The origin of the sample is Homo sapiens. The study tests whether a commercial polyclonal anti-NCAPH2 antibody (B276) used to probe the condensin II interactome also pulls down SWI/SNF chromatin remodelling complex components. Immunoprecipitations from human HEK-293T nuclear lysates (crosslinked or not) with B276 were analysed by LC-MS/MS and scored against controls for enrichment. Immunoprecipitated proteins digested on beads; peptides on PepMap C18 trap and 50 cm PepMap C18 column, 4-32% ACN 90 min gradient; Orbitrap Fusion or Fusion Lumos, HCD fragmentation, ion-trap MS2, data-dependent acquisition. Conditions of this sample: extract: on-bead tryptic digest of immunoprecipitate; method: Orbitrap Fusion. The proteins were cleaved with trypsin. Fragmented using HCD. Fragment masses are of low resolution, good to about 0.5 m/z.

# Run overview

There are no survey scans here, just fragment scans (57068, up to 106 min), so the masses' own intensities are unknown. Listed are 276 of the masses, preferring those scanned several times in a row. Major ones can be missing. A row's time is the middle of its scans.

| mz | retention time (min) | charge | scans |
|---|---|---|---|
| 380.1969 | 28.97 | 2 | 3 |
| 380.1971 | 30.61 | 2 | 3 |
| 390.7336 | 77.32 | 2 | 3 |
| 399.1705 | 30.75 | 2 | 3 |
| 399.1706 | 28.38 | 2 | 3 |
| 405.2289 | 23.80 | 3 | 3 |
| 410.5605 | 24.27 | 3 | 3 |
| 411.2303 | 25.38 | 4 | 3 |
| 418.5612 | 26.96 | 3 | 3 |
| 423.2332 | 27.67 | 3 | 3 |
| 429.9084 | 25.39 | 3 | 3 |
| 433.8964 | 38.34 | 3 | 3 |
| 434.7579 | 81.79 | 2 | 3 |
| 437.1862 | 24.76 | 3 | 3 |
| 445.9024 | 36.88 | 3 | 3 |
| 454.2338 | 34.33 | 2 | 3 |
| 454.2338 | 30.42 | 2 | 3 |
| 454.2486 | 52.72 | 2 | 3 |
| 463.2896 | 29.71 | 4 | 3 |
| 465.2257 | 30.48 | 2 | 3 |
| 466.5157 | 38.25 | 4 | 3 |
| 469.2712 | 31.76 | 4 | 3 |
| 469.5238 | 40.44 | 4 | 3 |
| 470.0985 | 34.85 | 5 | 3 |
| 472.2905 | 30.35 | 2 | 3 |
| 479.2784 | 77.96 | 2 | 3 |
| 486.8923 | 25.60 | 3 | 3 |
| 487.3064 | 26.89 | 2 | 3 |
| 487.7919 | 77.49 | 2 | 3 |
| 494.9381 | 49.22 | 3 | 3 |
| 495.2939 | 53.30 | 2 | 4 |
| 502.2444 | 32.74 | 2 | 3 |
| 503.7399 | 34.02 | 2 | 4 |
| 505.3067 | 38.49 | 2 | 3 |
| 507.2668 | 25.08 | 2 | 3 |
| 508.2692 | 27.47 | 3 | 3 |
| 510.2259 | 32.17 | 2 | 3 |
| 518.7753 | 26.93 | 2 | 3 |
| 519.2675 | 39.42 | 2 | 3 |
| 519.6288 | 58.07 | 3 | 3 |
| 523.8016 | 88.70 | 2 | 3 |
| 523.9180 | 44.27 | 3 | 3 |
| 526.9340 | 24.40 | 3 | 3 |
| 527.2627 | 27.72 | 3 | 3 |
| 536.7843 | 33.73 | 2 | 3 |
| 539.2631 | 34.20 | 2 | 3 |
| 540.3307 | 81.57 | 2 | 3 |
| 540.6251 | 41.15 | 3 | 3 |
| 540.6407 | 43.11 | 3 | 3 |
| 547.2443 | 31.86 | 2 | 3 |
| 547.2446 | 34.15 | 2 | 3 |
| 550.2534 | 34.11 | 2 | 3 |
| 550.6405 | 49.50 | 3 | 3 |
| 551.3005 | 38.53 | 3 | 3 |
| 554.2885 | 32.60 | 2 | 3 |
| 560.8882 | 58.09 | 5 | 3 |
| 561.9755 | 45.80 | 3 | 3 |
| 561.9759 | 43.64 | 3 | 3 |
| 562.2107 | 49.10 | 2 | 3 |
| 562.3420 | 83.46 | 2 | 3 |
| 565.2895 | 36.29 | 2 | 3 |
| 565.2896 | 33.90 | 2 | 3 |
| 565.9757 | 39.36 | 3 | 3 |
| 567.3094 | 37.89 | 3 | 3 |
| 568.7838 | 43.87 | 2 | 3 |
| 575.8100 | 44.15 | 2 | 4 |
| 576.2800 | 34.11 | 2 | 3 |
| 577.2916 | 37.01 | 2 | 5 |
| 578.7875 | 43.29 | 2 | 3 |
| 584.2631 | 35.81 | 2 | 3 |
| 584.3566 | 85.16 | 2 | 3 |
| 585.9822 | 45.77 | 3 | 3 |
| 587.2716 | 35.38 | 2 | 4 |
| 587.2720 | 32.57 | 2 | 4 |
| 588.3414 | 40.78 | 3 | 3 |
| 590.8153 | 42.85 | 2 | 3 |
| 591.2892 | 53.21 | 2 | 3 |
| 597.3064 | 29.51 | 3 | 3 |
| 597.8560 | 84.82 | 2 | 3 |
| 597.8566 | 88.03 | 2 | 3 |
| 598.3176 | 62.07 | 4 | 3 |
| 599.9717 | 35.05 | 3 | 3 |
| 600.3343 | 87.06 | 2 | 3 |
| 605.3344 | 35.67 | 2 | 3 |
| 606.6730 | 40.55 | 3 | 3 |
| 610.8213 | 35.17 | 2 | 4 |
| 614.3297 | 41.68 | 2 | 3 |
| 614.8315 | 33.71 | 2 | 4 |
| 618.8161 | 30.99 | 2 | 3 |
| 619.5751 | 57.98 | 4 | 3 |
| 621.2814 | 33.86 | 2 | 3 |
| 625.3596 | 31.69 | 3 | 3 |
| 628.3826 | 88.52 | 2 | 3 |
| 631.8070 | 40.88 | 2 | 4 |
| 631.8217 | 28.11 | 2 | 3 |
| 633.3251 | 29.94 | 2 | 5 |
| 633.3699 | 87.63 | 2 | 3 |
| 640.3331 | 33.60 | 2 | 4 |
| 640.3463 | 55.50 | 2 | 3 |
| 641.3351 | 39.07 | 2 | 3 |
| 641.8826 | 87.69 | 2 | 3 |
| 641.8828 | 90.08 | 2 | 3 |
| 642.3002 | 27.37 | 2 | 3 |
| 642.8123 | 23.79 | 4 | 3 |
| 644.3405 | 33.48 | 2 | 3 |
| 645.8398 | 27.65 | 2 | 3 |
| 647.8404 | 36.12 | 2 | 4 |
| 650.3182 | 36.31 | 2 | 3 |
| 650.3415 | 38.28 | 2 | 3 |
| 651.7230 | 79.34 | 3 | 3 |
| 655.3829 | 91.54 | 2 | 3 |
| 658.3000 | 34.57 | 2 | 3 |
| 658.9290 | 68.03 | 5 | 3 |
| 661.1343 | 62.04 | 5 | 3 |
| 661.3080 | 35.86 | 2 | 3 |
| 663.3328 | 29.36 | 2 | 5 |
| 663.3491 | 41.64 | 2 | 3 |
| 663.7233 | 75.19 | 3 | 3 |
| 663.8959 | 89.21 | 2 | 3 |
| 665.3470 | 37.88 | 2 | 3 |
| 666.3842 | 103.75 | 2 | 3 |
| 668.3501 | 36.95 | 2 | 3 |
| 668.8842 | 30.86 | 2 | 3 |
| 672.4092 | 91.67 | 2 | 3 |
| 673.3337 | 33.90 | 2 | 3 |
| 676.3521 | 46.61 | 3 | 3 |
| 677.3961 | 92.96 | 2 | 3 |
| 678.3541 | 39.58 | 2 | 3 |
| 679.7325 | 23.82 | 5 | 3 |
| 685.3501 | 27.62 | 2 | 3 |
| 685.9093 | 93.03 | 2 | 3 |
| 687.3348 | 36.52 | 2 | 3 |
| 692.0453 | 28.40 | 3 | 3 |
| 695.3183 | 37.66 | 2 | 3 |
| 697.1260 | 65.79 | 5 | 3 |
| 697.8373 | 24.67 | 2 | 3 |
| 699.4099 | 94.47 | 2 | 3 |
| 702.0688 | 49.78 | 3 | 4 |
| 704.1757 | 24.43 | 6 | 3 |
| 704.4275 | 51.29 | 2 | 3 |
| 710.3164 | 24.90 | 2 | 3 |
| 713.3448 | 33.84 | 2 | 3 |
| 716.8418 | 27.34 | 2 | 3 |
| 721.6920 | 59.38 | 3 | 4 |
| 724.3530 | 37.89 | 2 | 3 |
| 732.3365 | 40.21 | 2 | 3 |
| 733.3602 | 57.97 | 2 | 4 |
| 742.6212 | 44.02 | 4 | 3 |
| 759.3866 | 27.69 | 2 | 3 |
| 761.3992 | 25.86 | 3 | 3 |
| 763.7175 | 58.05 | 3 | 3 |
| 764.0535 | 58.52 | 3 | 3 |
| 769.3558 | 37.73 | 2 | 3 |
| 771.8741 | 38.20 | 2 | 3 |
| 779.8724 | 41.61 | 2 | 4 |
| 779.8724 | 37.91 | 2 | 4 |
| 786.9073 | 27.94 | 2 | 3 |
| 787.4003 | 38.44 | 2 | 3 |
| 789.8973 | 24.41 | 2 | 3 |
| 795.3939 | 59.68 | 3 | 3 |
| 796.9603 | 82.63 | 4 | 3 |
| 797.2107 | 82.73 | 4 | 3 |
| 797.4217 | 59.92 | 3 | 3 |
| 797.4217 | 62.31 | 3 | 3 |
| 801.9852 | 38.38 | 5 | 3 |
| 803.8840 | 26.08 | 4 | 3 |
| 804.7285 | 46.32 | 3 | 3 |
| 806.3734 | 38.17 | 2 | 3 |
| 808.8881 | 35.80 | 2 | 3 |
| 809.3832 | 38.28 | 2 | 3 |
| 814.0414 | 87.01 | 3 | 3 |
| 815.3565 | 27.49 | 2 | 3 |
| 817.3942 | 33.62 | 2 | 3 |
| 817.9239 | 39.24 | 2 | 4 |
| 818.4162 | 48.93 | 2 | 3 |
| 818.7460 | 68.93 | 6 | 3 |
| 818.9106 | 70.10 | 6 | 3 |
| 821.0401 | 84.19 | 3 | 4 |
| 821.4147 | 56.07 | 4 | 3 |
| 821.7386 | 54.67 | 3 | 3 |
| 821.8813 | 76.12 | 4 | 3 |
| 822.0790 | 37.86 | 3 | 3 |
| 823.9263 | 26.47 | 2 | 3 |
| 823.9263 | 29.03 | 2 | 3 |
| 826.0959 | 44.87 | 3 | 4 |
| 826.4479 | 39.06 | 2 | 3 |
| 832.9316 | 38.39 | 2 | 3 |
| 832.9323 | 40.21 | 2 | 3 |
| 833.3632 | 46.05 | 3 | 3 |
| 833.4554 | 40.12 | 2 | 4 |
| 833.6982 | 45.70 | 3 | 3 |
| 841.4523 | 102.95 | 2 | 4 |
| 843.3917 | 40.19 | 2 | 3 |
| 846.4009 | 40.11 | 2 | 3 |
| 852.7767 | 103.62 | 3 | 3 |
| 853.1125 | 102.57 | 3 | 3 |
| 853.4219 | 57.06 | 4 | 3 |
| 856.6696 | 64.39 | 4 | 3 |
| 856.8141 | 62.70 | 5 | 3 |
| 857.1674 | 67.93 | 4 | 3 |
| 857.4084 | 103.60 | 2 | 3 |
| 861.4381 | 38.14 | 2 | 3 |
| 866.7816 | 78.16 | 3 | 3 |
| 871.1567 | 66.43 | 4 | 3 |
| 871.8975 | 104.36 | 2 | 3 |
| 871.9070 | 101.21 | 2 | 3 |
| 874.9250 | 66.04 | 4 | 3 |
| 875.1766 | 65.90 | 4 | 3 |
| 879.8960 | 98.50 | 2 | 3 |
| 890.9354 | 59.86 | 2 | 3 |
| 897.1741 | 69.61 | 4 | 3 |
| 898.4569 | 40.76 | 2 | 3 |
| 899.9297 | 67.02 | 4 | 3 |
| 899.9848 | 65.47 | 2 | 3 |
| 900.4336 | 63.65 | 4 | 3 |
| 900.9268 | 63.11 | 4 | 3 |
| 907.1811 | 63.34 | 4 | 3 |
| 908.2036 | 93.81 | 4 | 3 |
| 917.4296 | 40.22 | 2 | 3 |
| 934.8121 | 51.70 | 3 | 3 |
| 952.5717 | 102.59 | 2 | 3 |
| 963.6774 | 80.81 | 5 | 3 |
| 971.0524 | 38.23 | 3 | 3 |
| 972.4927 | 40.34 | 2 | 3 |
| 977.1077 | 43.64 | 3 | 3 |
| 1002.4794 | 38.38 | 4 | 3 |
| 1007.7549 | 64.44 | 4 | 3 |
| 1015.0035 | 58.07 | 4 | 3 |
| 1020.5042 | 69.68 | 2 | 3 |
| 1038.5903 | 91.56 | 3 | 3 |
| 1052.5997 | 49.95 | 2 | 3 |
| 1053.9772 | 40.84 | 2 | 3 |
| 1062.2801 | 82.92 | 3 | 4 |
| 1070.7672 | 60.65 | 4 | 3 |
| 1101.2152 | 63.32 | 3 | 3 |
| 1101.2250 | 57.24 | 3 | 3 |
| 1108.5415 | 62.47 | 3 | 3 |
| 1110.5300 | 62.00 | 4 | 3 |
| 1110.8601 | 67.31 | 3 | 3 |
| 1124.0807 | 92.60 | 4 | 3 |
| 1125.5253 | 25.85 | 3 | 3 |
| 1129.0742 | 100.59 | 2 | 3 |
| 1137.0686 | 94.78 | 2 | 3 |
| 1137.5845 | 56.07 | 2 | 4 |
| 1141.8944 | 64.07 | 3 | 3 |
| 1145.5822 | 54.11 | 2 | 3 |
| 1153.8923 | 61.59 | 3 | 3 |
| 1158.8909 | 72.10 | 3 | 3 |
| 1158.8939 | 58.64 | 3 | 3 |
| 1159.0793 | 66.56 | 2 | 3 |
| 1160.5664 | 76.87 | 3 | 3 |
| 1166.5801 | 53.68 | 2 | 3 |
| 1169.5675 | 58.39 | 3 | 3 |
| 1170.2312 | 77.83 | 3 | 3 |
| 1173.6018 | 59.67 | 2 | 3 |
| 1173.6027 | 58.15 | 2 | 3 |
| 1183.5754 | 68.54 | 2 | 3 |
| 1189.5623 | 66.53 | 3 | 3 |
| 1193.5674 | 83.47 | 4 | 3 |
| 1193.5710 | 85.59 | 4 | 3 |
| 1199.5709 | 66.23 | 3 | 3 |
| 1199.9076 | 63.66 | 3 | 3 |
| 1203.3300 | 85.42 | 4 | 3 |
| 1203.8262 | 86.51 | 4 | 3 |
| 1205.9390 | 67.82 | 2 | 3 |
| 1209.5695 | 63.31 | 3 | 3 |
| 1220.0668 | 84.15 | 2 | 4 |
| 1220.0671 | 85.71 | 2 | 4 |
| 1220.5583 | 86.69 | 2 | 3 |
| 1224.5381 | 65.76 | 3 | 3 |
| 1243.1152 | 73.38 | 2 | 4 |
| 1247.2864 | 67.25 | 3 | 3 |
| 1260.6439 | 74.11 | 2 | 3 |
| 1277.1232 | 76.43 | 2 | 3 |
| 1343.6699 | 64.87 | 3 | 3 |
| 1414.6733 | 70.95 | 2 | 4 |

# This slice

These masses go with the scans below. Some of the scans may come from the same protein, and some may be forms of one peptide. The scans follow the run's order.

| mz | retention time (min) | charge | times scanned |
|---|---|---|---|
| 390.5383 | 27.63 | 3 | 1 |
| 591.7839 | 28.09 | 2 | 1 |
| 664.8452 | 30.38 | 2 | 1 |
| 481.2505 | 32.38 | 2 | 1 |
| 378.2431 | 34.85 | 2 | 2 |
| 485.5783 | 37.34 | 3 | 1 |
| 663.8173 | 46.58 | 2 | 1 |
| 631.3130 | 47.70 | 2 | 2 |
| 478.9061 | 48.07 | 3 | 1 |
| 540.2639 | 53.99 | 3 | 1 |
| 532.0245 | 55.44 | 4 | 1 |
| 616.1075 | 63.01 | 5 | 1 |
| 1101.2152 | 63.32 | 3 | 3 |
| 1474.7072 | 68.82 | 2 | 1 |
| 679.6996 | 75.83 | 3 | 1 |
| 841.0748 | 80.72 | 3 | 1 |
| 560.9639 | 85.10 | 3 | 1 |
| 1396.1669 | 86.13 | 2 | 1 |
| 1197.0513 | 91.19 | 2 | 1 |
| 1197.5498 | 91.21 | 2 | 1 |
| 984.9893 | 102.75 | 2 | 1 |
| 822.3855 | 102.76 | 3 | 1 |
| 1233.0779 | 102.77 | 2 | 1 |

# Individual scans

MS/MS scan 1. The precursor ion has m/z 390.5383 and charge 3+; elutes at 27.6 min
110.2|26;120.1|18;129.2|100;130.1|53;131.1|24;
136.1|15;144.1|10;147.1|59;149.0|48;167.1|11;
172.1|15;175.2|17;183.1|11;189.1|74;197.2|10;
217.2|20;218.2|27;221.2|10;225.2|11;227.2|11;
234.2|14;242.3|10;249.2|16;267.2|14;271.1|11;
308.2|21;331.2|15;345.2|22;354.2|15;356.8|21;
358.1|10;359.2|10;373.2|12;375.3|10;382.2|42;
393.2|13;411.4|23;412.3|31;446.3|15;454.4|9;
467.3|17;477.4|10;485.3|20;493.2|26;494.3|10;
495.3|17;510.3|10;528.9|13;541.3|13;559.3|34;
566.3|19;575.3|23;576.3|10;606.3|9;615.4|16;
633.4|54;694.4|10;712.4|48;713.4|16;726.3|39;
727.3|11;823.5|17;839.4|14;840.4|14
Best candidate: LCLQHEDLAK
Conf.: strong
Annotation: 129.2 [y1-H2O]; 147.1 [y1]; 189.1 [a2]; 217.2 [b2]; 218.2 [y2]; 331.2 [y3]; 356.8 [y6^2]; 446.3 [y4]; 528.9 [y9^2]; 575.3 [y5]; 576.3 [y5 M+1]; 712.4 [y6]; 713.4 [y6 M+1]; 839.4 [b7]

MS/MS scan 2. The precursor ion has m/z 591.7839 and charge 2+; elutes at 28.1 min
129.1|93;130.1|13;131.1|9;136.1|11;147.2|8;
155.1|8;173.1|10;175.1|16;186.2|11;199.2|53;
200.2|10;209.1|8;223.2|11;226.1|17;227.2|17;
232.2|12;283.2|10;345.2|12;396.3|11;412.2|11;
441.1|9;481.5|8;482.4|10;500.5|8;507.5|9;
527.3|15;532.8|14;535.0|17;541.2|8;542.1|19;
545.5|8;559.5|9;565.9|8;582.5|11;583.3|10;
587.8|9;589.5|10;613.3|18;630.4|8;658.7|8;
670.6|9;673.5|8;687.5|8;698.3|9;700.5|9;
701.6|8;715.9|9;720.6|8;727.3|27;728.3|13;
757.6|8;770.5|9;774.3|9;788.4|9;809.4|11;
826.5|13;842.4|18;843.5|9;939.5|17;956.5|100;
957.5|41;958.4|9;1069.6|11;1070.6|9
Best candidate: IINDNATYCR
Conf.: strong
Annotation: 136.1 [imm Y]; 175.1 [y1]; 199.2 [a2]; 227.2 [b2]; 441.1 [y3]; 542.1 [y4]; 613.3 [y5]; 727.3 [y6]; 728.3 [y6 M+1]; 842.4 [y7]; 843.5 [y7 M+1]; 956.5 [y8]; 957.5 [y8 M+1]; 1069.6 [y9]; 1070.6 [y9 M+1]

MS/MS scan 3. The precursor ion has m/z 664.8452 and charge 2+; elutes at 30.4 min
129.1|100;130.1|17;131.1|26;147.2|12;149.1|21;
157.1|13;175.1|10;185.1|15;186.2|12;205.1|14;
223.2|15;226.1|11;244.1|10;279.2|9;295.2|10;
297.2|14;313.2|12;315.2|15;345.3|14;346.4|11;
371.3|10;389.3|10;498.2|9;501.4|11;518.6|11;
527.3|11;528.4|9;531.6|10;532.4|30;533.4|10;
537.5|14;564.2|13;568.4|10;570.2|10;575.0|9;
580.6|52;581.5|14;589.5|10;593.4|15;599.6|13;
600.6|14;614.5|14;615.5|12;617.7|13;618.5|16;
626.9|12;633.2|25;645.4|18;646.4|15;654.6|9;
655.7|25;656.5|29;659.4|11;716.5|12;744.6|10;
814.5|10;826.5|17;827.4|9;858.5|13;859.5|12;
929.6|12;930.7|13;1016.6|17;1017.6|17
Best candidate: NPTSPCLICRPK
Conf.: strong
Annotation: 129.1 [y1-H2O]; 147.2 [y1]; 226.1 [y2-H2O]; 244.1 [y2]; 295.2 [b3-H2O]; 313.2 [b3]; 826.5 [b8]; 827.4 [b8 M+1]; 929.6 [y8 or b9]; 1016.6 [y9]

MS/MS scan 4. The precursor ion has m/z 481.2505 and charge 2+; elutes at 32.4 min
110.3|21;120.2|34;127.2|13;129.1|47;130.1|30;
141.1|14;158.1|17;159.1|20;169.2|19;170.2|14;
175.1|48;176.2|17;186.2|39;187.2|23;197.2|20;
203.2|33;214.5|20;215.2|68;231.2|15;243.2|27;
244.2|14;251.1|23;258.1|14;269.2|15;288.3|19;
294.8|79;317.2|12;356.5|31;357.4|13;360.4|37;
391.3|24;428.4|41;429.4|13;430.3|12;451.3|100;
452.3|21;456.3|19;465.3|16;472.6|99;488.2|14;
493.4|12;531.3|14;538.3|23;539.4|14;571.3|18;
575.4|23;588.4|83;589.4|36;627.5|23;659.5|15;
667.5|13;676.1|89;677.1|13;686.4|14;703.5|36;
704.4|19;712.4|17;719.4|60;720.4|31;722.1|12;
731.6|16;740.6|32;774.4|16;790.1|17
Best candidate: ELMHYLR
Conf.: very strong
Annotation: 158.1 [y1-NH3]; 175.1 [y1]; 215.2 [a2]; 243.2 [b2]; 288.3 [y2]; 294.8 [y4^2]; 360.4 [y5^2]; 451.3 [y3]; 452.3 [y3 M+1]; 472.6 [parent-H2O^2]; 571.3 [y4-NH3]; 588.4 [y4]; 589.4 [y4 M+1]; 719.4 [y5]; 720.4 [y5 M+1]

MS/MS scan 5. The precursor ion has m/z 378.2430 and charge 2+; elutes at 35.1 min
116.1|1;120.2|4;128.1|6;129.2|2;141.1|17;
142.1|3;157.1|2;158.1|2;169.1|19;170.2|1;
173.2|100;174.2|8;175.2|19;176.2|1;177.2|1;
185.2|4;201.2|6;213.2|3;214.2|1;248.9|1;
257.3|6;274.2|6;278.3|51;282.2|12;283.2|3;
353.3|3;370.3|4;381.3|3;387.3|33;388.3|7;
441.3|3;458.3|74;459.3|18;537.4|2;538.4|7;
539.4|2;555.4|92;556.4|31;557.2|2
Best candidate: SIPALVR
Conf.: very strong
Annotation: 158.1 [y1-NH3]; 173.2 [a2]; 175.2 [y1]; 201.2 [b2]; 257.3 [y2-NH3]; 274.2 [y2]; 278.3 [y5^2]; 370.3 [y3-NH3]; 387.3 [y3]; 388.3 [y3 M+1]; 441.3 [y4-NH3]; 458.3 [y4]; 459.3 [y4 M+1]; 538.4 [y5-NH3]; 539.4 [y5-NH3 M+1]; 555.4 [y5]; 556.4 [y5 M+1]

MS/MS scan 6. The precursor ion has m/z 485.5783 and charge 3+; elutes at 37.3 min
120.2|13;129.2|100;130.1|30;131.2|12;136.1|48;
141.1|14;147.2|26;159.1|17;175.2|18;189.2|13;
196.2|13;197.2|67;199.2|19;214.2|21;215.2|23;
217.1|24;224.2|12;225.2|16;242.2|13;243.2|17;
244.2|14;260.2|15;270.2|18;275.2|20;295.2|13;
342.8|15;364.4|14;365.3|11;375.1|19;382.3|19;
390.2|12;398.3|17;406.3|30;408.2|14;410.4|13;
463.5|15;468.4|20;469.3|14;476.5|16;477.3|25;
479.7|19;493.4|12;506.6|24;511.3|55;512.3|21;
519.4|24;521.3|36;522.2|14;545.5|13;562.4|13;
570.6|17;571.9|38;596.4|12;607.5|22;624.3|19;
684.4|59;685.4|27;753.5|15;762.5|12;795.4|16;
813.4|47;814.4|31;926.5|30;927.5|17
Best candidate: QLASELEYDMKK
Conf.: very strong
Annotation: 129.2 [y1-H2O]; 136.1 [imm Y]; 147.2 [y1]; 214.2 [a2]; 224.2 [b2-H2O]; 225.2 [b2-NH3]; 242.2 [b2]; 275.2 [y2]; 295.2 [b3-H2O]; 382.3 [b4-H2O]; 406.3 [y3]; 479.7 [parent-H2O^3]; 511.3 [b5-H2O]; 521.3 [y4]; 522.2 [y4 M+1]; 571.9 [y9^2]; 607.5 [y10^2]; 624.3 [b6-H2O]; 684.4 [y5]; 685.4 [y5 M+1]; 753.5 [b7-H2O]; 813.4 [y6]; 814.4 [y6 M+1]; 926.5 [y7]; 927.5 [y7 M+1]

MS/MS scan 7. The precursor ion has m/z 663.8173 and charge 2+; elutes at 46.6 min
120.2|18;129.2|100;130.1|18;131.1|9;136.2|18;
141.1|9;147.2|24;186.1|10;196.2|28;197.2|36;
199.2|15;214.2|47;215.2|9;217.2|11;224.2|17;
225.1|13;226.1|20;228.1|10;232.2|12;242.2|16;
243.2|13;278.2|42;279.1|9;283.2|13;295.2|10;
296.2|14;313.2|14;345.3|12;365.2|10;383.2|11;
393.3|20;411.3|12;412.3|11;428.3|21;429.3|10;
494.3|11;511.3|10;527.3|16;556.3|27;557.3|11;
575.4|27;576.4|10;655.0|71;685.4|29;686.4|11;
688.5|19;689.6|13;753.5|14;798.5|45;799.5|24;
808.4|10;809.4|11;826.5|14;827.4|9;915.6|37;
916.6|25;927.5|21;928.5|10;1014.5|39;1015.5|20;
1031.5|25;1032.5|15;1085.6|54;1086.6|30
Compared with scan 6, this peptide measures about 128.09 Da lighter. The peaks in common include scan 6's b2 and y1. Shifted by that mass: that scan's y3 to 278.2 (y2 here), y4 to 393.3 (y3 here), y5 to 556.3 (y4 here), y6 to 685.4 (y5 here), y7 to 798.5 (y6 here).
Best candidate: QLASELEYDMK
Conf.: very strong
Annotation: 129.2 [y1-H2O]; 136.2 [imm Y]; 147.2 [y1]; 214.2 [a2]; 224.2 [b2-H2O]; 242.2 [b2]; 278.2 [y2]; 295.2 [b3-H2O]; 296.2 [b3-NH3]; 313.2 [b3]; 383.2 [b4-NH3]; 393.3 [y3]; 511.3 [b5-H2O]; 556.3 [y4]; 557.3 [y4 M+1]; 655.0 [parent-H2O^2]; 685.4 [y5]; 686.4 [y5 M+1]; 753.5 [b7-H2O]; 798.5 [y6]; 799.5 [y6 M+1]; 927.5 [y7]; 928.5 [y7 M+1]; 1014.5 [y8]; 1015.5 [y8 M+1]; 1031.5 [b9-H2O]; 1085.6 [y9]; 1086.6 [y9 M+1]

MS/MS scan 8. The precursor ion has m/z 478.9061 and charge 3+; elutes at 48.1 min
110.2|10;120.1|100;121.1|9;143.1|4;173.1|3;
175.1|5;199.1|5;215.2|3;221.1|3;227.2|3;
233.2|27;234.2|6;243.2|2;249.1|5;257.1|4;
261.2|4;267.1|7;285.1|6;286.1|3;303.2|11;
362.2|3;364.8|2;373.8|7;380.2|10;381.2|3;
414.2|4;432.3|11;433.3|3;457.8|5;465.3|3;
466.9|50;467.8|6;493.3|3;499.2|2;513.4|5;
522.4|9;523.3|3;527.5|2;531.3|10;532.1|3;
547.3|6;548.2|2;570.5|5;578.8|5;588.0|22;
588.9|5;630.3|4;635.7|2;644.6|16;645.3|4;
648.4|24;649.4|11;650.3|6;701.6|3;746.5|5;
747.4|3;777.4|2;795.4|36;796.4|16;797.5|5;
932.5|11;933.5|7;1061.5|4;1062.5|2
Best candidate: FLLEHFTDEQR
Conf.: very strong
Annotation: 110.2 [imm H]; 120.1 [imm F]; 175.1 [y1]; 233.2 [a2]; 243.2 [b2-H2O]; 261.2 [b2]; 303.2 [y2]; 414.2 [y3-H2O]; 432.3 [y3]; 433.3 [y3 M+1]; 466.9 [y7^2]; 522.4 [y8-H2O^2]; 531.3 [y8^2]; 547.3 [y4]; 548.2 [y4 M+1]; 588.0 [y9^2]; 644.6 [y10^2]; 648.4 [y5]; 649.4 [y5 M+1]; 777.4 [y6-H2O]; 795.4 [y6]; 796.4 [y6 M+1]; 932.5 [y7]; 933.5 [y7 M+1]; 1061.5 [y8]; 1062.5 [y8 M+1]

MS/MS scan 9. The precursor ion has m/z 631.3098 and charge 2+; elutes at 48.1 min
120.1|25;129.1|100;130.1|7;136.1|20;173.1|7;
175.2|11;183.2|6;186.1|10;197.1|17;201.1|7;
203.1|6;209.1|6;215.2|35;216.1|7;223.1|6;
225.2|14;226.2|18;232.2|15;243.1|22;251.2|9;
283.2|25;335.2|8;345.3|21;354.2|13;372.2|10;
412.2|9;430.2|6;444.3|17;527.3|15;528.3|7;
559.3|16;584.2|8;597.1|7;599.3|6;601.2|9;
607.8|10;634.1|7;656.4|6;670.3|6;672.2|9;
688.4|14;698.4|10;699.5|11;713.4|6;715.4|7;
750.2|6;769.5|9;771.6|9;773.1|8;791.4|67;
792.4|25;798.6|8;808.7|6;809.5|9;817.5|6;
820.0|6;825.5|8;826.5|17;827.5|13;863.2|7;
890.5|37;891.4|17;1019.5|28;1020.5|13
Best candidate: ELEVCEDVAVR
Conf.: strong
Annotation: 175.2 [y1]; 215.2 [a2]; 225.2 [b2-H2O]; 243.1 [b2]; 345.3 [y3]; 354.2 [b3-H2O]; 372.2 [b3]; 444.3 [y4]; 559.3 [y5]; 670.3 [y6-H2O]; 688.4 [y6]; 791.4 [y7]; 792.4 [y7 M+1]; 890.5 [y8]; 891.4 [y8 M+1]; 1019.5 [y9]; 1020.5 [y9 M+1]

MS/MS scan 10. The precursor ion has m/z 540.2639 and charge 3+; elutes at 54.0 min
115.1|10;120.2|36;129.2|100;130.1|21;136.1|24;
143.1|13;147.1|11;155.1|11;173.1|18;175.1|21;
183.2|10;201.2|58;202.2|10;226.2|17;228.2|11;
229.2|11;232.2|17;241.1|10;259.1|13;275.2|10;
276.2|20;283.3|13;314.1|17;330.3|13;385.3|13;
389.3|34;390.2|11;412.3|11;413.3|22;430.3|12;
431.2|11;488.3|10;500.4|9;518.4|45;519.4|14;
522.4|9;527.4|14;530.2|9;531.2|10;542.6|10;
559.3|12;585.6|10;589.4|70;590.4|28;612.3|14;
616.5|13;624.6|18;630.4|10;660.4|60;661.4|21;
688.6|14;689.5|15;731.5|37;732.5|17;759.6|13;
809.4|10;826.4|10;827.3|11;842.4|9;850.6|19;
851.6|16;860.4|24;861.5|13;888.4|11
Best candidate: EAMVQAEEAAAEITR
Conf.: very strong
Annotation: 173.1 [a2]; 175.1 [y1]; 183.2 [b2-H2O]; 201.2 [b2]; 276.2 [y2]; 314.1 [b3-H2O]; 389.3 [y3]; 390.2 [y3 M+1]; 413.3 [b4-H2O]; 500.4 [y4-H2O]; 518.4 [y4]; 519.4 [y4 M+1]; 559.3 [b5]; 589.4 [y5]; 590.4 [y5 M+1]; 630.4 [b6]; 660.4 [y6]; 661.4 [y6 M+1]; 731.5 [y7]; 732.5 [y7 M+1]; 860.4 [y8]; 861.5 [y8 M+1]; 888.4 [b8]

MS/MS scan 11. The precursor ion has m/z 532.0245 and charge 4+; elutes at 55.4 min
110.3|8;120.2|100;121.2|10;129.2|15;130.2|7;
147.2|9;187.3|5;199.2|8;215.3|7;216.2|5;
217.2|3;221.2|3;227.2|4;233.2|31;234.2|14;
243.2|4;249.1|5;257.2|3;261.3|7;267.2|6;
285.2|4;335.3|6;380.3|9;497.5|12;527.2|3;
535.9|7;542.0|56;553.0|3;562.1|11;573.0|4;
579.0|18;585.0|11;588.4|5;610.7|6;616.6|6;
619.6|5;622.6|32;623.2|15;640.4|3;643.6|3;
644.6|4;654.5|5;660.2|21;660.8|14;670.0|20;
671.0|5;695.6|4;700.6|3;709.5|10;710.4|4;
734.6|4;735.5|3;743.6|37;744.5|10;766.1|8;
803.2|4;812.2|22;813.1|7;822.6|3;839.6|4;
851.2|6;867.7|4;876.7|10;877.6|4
Relative to scan 8, this peptide measures about 690.37 Da heavier. Shared peaks include scan 8's b2. Moved by the same mass, divided by the ion's charge: scan 8's y7^2 to 812.2 (y13^2 here), y8^2 to 876.7 (y14^2 here).
Best candidate: FLLEHFTDEQRFNITSK
Conf.: very strong
Annotation: 110.3 [imm H]; 120.2 [imm F]; 129.2 [y1-H2O]; 147.2 [y1]; 233.2 [a2]; 243.2 [b2-H2O]; 261.3 [b2]; 335.3 [y3]; 497.5 [y8^2]; 542.0 [y13^3]; 562.1 [y9^2]; 585.0 [y14^3]; 619.6 [y10^2]; 640.4 [b5]; 660.2 [y16^3]; 670.0 [y11^2]; 709.5 [y6]; 710.4 [y6 M+1]; 743.6 [y12^2]; 812.2 [y13^2]; 839.6 [b13^2]; 876.7 [y14^2]

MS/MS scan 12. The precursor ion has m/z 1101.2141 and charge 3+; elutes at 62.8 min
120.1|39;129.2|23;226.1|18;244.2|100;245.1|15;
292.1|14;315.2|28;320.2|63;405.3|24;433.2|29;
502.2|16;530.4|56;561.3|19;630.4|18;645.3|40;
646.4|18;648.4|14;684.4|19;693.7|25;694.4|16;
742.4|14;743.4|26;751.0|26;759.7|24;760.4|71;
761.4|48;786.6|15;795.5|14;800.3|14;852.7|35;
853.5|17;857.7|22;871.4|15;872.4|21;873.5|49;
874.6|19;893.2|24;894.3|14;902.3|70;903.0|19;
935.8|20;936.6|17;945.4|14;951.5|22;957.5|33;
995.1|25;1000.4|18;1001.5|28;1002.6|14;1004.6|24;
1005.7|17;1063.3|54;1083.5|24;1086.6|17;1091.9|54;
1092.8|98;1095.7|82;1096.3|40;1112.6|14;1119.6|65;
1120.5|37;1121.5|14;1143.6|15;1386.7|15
Best candidate: SRTSVQTEDDQLIAGQSAR(+0.98)AIMAQLPQEEK
Conf.: very weak
Not ruled out: SRTSVQTEDDQLIAGQSARAIMAQ(+0.98)LPQEEK [very weak]; SRTSVQTEDDQLIAGQ(+0.98)SARAIMAQLPQEEK [very weak]; SRTSVQTEDDQ(+0.98)LIAGQSARAIMAQLPQEEK [very weak]
Annotation for the first candidate: 129.2 [y1-H2O]; 226.1 [b2-H2O]; 244.2 [b2]; 405.3 [y3]; 630.4 [y5]; 648.4 [y18^3]; 742.4 [b7-H2O]; 743.4 [y6]; 760.4 [b7]; 871.4 [y7 or b8-H2O]; 872.4 [b8-NH3]; 957.5 [y26^3]; 1004.6 [b9]; 1005.7 [b9 M+1]; 1091.9 [y20^2]; 1095.7 [parent-H2O^3]; 1119.6 [b10]; 1120.5 [b10 M+1]

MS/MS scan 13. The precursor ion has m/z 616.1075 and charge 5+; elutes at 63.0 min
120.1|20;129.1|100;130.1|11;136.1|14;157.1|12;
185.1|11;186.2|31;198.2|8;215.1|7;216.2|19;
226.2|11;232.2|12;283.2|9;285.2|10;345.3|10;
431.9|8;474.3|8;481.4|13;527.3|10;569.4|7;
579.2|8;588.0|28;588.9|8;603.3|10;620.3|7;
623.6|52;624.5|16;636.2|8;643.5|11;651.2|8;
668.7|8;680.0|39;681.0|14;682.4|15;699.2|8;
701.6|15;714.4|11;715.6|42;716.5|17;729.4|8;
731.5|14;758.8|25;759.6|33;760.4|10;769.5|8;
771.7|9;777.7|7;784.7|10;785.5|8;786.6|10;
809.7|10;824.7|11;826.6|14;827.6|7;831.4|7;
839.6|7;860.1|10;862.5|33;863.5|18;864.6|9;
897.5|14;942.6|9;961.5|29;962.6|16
Best candidate: SKPDKDLLMEEDDMALANVVMQEAQKK
Conf.: very strong
Annotation: 129.1 [y1-H2O]; 157.1 [b3^2]; 198.2 [b2-H2O]; 216.2 [b2]; 285.2 [a3]; 431.9 [y7^2]; 474.3 [y4]; 481.4 [y8^2]; 588.0 [y10^2]; 603.3 [y5]; 623.6 [y11^2]; 680.0 [y12^2]; 701.6 [b12^2]; 714.4 [y6-NH3]; 715.6 [y13^2]; 731.5 [y6]; 758.8 [b13^2]; 860.1 [b15^2]; 862.5 [y7]; 863.5 [y7 M+1]; 897.5 [b8]; 961.5 [y8]; 962.6 [y8 M+1]

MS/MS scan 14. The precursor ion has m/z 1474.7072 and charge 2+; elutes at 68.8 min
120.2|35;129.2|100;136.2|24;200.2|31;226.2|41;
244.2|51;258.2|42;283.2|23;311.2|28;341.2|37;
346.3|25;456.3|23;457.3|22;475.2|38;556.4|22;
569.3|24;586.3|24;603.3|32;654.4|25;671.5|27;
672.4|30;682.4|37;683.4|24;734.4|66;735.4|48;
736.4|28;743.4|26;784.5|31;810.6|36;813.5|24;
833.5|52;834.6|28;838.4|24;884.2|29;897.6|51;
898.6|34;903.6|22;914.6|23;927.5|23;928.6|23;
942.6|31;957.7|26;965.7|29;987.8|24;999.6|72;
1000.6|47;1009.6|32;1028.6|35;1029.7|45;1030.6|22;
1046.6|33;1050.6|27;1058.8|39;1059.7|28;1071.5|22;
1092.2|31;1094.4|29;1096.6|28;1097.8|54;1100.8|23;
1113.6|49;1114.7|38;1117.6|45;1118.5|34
Against scan 13, the neutral mass is about 128.10 Da lighter. The peaks in common include that scan's b8. Moved by the same mass: that scan's y4 to 346.3 (y3 here), y5 to 475.2 (y4 here), y6 to 603.3 (y5 here), y7 to 734.4 (y6 here), y8 to 833.5 (y7 here).
Best candidate: SKPDKDLLMEEDDMALANVVMQEAQK
Conf.: strong
Annotation: 129.2 [y1-H2O]; 346.3 [y3]; 475.2 [y4]; 556.4 [b5]; 586.3 [y5-NH3]; 603.3 [y5]; 654.4 [b6-NH3]; 671.5 [b6]; 734.4 [y6]; 784.5 [b7]; 833.5 [y7]; 834.6 [y7 M+1]; 897.6 [b8]; 898.6 [b8 M+1]; 1028.6 [b9]; 1046.6 [y9]; 1117.6 [y10]; 1118.5 [y10 M+1]

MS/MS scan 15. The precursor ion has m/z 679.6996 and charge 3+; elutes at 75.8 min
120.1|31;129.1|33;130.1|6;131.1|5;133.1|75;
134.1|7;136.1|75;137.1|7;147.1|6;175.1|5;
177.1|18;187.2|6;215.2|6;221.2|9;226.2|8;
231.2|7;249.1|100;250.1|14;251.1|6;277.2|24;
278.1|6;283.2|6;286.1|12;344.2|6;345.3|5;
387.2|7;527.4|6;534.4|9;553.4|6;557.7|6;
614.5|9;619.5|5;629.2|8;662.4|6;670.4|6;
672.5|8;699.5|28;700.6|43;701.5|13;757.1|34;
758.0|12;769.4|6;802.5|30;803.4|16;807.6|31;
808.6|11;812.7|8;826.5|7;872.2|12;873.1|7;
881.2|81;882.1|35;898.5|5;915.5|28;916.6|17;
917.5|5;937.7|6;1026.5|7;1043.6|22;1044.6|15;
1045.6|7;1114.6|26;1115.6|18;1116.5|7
Best candidate: YIFTLGDIAQLCPARVEK
Conf.: strong
Annotation: 120.1 [imm F]; 129.1 [y1-H2O]; 136.1 [imm Y]; 147.1 [y1]; 249.1 [a2]; 277.2 [b2]; 614.5 [y11^2]; 699.5 [y6]; 700.6 [y13^2]; 757.1 [y14^2]; 802.5 [y7]; 803.4 [y7 M+1]; 807.6 [y15^2]; 881.2 [y16^2]; 898.5 [y8-NH3]; 915.5 [y8]; 916.6 [y8 M+1]; 1043.6 [y9]; 1044.6 [y9 M+1]; 1114.6 [y10]; 1115.6 [y10 M+1]

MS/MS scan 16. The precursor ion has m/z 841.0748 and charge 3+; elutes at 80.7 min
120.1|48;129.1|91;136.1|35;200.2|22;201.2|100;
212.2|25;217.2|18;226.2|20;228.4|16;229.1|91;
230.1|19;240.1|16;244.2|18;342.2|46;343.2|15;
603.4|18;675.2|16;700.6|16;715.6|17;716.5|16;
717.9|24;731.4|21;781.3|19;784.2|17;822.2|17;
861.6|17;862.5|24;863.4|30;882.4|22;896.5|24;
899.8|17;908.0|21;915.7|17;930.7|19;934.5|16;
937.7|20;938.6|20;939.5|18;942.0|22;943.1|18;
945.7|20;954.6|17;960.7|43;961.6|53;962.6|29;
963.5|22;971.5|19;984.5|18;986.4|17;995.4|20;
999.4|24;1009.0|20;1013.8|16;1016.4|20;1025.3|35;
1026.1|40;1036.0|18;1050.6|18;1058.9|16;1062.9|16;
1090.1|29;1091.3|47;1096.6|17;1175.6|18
Compared with scan 13, the neutral mass is about 555.30 Da lighter. Shared peaks include scan 13's y5, y7, y8 and y13^2. Moved by the same mass: that scan's b8 to 342.2 (b3 here).
Best candidate: DLLMEEDDMALANVVMQEAQKK
Conf.: strong
Annotation: 129.1 [y1-H2O]; 201.2 [a2]; 229.1 [b2]; 342.2 [b3]; 603.4 [y5]; 715.6 [y13^2]; 781.3 [y14^2 or b14^2]; 862.5 [y7]; 960.7 [y17^2]; 961.6 [y8]; 962.6 [y8 M+1]; 1025.3 [y18^2]

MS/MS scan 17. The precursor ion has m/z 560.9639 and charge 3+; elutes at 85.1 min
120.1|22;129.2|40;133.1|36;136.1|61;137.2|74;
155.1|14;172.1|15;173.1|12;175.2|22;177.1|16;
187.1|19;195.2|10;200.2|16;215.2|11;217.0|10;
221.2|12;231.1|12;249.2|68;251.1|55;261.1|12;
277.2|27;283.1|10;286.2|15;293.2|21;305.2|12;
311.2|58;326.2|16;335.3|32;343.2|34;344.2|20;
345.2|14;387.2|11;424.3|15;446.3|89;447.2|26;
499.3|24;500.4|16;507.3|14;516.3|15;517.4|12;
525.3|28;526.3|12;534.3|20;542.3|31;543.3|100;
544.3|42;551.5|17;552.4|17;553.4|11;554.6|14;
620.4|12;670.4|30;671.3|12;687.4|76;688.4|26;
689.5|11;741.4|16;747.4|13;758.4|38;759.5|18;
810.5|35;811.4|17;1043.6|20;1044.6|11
Against scan 15, the neutral mass is about 356.21 Da lighter. The peaks in common include scan 15's b2. Shifted by that mass: that scan's y6 to 343.2 (y3 here), y7 to 446.3 (y4 here), y9 to 687.4 (y6 here), y10 to 758.4 (y7 here).
Best candidate: YIFTLGDIAQLCPAR
Conf.: strong
Annotation: 120.1 [imm F]; 136.1 [imm Y]; 172.1 [y3^2]; 175.2 [y1]; 249.2 [a2]; 277.2 [b2]; 326.2 [y3-NH3]; 343.2 [y3]; 424.3 [b3]; 446.3 [y4]; 447.2 [y4 M+1]; 507.3 [b4-H2O]; 525.3 [b4]; 526.3 [b4 M+1]; 542.3 [y5-NH3]; 620.4 [b5-H2O or y12-H2O^2]; 687.4 [y6]; 688.4 [y6 M+1]; 741.4 [y7-NH3]; 758.4 [y7]; 810.5 [b7]; 811.4 [b7 M+1]; 1043.6 [y10]; 1044.6 [y10 M+1]

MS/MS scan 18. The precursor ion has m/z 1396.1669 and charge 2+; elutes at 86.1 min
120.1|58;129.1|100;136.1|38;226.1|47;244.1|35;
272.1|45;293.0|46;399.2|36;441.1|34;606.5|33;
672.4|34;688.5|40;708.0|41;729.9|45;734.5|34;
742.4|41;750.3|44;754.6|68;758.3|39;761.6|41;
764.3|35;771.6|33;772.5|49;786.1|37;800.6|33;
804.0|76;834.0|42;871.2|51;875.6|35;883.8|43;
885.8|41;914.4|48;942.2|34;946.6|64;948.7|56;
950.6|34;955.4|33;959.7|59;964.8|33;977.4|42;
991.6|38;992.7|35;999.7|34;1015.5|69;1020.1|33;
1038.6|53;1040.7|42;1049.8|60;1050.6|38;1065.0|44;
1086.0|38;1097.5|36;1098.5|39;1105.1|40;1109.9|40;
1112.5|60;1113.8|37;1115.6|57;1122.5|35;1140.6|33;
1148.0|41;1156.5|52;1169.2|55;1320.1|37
Best candidate: unknown

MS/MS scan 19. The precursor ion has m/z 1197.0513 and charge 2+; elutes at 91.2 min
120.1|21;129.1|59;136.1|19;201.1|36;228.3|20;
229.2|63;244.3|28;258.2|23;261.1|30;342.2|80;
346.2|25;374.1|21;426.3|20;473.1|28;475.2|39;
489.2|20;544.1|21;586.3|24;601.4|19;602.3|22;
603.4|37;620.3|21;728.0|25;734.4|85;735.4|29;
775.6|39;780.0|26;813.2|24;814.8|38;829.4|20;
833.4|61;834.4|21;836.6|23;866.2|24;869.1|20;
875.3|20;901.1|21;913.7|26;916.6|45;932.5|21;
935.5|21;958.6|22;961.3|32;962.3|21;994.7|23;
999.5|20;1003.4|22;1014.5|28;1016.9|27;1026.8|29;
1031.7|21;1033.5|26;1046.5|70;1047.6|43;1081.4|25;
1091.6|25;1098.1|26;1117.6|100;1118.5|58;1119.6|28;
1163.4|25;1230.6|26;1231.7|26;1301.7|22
Relative to scan 16, this peptide measures about 128.11 Da lighter. Recurring here: that scan's b2 and b3. Moved by the same mass: scan 16's y5 to 475.2 (y4 here), y7 to 734.4 (y6 here), y8 to 833.4 (y7 here).
Best candidate: DLLMEEDDMALANVVMQEAQK
Conf.: strong
Annotation: 129.1 [y1-H2O]; 201.1 [a2]; 229.2 [b2]; 258.2 [y2-NH3]; 342.2 [b3]; 346.2 [y3]; 473.1 [b4]; 475.2 [y4]; 586.3 [y5-NH3]; 602.3 [b5]; 603.4 [y5]; 734.4 [y6]; 735.4 [y6 M+1]; 833.4 [y7]; 834.4 [y7 M+1]; 932.5 [y8]; 961.3 [b8]; 962.3 [b8 M+1]; 1046.5 [y9]; 1047.6 [y9 M+1]; 1117.6 [y10]; 1118.5 [y10 M+1]; 1163.4 [b10]; 1230.6 [y11]; 1301.7 [y12]

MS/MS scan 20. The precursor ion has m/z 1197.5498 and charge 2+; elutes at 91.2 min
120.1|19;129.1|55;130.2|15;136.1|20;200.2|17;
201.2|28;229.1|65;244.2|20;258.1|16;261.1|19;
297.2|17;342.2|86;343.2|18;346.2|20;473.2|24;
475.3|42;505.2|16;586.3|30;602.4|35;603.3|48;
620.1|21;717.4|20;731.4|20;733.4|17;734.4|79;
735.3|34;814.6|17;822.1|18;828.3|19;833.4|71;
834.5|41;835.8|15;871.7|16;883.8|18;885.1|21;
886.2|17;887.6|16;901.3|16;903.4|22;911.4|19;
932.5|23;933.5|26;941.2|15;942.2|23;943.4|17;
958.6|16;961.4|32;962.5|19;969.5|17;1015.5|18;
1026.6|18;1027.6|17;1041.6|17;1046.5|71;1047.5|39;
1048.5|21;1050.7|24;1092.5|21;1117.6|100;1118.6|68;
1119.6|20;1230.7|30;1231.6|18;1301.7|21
Best candidate: DLLMEEDDMALAN(+0.98)VVMQEAQK
Conf.: weak
Not ruled out: DLLMEEDDMALANVVMQEAQK with an M+1 precursor [weak]
Annotation for the first candidate: 129.1 [y1-H2O]; 201.2 [a2]; 229.1 [b2]; 258.1 [y2-NH3]; 342.2 [b3]; 346.2 [y3]; 473.2 [b4]; 475.3 [y4]; 586.3 [y5-NH3]; 602.4 [b5]; 603.3 [y5]; 717.4 [y6-NH3 or y13^2]; 731.4 [b6]; 734.4 [y6]; 735.3 [y6 M+1]; 828.3 [b7-H2O]; 833.4 [y7]; 834.5 [y7 M+1]; 932.5 [y8]; 961.4 [b8]; 962.5 [b8 M+1]; 1092.5 [b9]; 1118.6 [y10]; 1119.6 [y10 M+1]; 1231.6 [y11]

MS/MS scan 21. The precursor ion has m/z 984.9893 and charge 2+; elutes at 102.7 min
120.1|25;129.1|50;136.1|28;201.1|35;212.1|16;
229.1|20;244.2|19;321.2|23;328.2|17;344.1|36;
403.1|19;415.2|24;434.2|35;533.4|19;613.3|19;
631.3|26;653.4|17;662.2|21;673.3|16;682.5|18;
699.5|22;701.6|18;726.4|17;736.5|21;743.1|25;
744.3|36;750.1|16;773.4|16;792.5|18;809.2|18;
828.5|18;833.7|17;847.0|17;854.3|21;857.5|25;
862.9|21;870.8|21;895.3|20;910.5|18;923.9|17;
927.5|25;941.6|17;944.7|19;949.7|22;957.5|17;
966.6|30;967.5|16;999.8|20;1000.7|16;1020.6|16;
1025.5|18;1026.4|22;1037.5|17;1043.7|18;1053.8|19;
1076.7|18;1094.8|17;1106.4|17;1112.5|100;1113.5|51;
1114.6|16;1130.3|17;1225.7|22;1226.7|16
Best candidate: DLDASELLSDTFEVLSSK
Conf.: very strong
Annotation: 120.1 [imm F]; 129.1 [y1-H2O]; 201.1 [a2]; 229.1 [b2]; 321.2 [y3]; 344.1 [b3]; 415.2 [b4]; 434.2 [y4]; 533.4 [y5]; 613.3 [b6-H2O or y11^2]; 631.3 [b6]; 662.2 [y6]; 726.4 [b7-H2O]; 744.3 [b7]; 792.5 [y7-NH3]; 809.2 [y7]; 857.5 [b8]; 910.5 [y8]; 927.5 [y17^2]; 1025.5 [y9]; 1112.5 [y10]; 1113.5 [y10 M+1]; 1225.7 [y11]; 1226.7 [y11 M+1]

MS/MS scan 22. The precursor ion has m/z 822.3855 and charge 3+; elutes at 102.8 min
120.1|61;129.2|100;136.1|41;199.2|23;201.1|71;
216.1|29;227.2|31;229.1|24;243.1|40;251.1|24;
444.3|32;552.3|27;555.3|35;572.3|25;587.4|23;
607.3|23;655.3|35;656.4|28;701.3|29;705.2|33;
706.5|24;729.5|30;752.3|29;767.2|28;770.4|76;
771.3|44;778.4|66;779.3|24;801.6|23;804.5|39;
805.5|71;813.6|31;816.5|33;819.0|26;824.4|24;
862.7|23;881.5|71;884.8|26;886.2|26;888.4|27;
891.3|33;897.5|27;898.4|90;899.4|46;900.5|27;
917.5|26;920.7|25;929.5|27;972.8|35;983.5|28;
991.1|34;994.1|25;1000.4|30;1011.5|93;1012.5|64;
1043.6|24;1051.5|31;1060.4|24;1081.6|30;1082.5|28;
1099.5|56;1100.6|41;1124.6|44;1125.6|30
Best candidate: DINTEQGQNVLEILQDCFEEK
Conf.: strong
Annotation: 120.1 [imm F]; 129.2 [y1-H2O]; 201.1 [a2]; 229.1 [b2]; 444.3 [b4]; 552.3 [y4]; 555.3 [b5-H2O]; 607.3 [b11^2]; 655.3 [y5]; 701.3 [b6]; 752.3 [y6-H2O]; 770.4 [y6]; 771.3 [y6 M+1]; 816.5 [parent-H2O^3]; 898.4 [y7]; 899.4 [y7 M+1]; 983.5 [b9-NH3]; 1000.4 [b9]; 1011.5 [y8]; 1012.5 [y8 M+1]; 1099.5 [b10]; 1100.6 [b10 M+1]; 1124.6 [y9]; 1125.6 [y9 M+1]

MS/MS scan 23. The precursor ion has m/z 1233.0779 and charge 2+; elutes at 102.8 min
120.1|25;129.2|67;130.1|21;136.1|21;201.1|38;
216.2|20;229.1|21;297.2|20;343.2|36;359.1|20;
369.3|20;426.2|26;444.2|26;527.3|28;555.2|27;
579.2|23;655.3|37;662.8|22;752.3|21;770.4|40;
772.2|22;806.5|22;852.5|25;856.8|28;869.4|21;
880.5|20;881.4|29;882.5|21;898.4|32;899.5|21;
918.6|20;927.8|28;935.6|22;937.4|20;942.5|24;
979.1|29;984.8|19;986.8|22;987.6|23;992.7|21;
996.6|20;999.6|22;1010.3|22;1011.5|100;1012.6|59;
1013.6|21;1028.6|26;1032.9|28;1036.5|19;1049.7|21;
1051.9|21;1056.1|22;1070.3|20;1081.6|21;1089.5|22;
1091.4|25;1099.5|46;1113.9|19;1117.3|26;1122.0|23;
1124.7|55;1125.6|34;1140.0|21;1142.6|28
The same neutral mass as scan 22, in a different charge state and at about the same time. The peaks in common include scan 22's b2, b4, b10, y5, y6, y7, y8 and y9.
Best candidate: DINTEQGQNVLEILQDCFEEK
Conf.: strong
Annotation: 120.1 [imm F]; 129.2 [y1-H2O]; 201.1 [a2]; 229.1 [b2]; 343.2 [b3]; 426.2 [b4-H2O]; 444.2 [b4]; 555.2 [b5-H2O]; 655.3 [y5]; 752.3 [y6-H2O]; 770.4 [y6]; 869.4 [b8-NH3]; 881.4 [y7-NH3]; 882.5 [y7-NH3 M+1]; 898.4 [y7]; 899.5 [y7 M+1]; 1011.5 [y8]; 1012.6 [y8 M+1]; 1099.5 [b10]; 1124.7 [y9]; 1125.6 [y9 M+1]

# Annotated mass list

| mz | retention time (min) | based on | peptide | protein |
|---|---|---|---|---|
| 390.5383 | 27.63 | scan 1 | LCLQHEDLAK | NCAPD3 |
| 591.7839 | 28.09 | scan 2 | IINDNATYCR | NOP56 |
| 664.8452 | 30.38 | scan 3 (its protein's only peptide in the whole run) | NPTSPCLICRPK | VWDE (rests on one peptide) |
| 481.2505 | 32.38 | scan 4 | ELMHYLR | NCAPD3 |
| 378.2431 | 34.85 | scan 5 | SIPALVR | NCAPD3 (or a close relative) |
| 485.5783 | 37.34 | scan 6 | QLASELEYDMKK | NCAPD3 |
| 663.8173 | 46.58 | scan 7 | QLASELEYDMK | NCAPD3 |
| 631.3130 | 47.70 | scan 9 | ELEVCEDVAVR | NCAPD3 |
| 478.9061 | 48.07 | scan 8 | FLLEHFTDEQR | NCAPD3 |
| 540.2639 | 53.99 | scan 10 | EAMVQAEEAAAEITR | NOP56 |
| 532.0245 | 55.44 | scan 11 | FLLEHFTDEQRFNITSK | NCAPD3 |
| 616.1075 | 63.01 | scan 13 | SKPDKDLLMEEDDMALANVVMQEAQKK | NCAPD3 |
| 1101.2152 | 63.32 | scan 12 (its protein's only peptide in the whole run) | SRTSVQTEDDQLIAGQSAR(+0.98)AIMAQLPQEEK (only a guess) | CTNNA2, if the peptide is right (rests on one peptide) |
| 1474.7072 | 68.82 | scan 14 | SKPDKDLLMEEDDMALANVVMQEAQK | NCAPD3 |
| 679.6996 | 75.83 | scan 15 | YIFTLGDIAQLCPARVEK | NCAPD3 |
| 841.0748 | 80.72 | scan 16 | DLLMEEDDMALANVVMQEAQKK | NCAPD3 |
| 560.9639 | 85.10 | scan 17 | YIFTLGDIAQLCPAR | NCAPD3 |
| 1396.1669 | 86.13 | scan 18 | no label | - |
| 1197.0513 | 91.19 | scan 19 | DLLMEEDDMALANVVMQEAQK | NCAPD3 |
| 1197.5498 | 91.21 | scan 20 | DLLMEEDDMALAN(+0.98)VVMQEAQK (uncertain) | NCAPD3 |
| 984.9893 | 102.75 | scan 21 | DLDASELLSDTFEVLSSK | NCAPD3 |
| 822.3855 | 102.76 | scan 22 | DINTEQGQNVLEILQDCFEEK | CENPC |
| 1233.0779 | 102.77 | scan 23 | DINTEQGQNVLEILQDCFEEK | CENPC |

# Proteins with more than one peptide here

- Scans 1, 4, 5, 6, 7, 8, 9, 11, 13, 14, 15, 16, 17, 19, 20 and 21: 15 peptides of Condensin-2 complex subunit D3 (NCAPD3, P42695). These scans cover residues 856-873, 930-939, 941-958, 1102-1118, 1135-1152, 1161-1187, 1222-1228 and 1247-1258 of its 1498 residues. 1 of the peptides could also come from a close relative.
- Scans 2 and 10: 2 peptides of Nucleolar protein 56 (NOP56, O00567). These scans cover residues 203-212 and 423-437 of its 594 residues.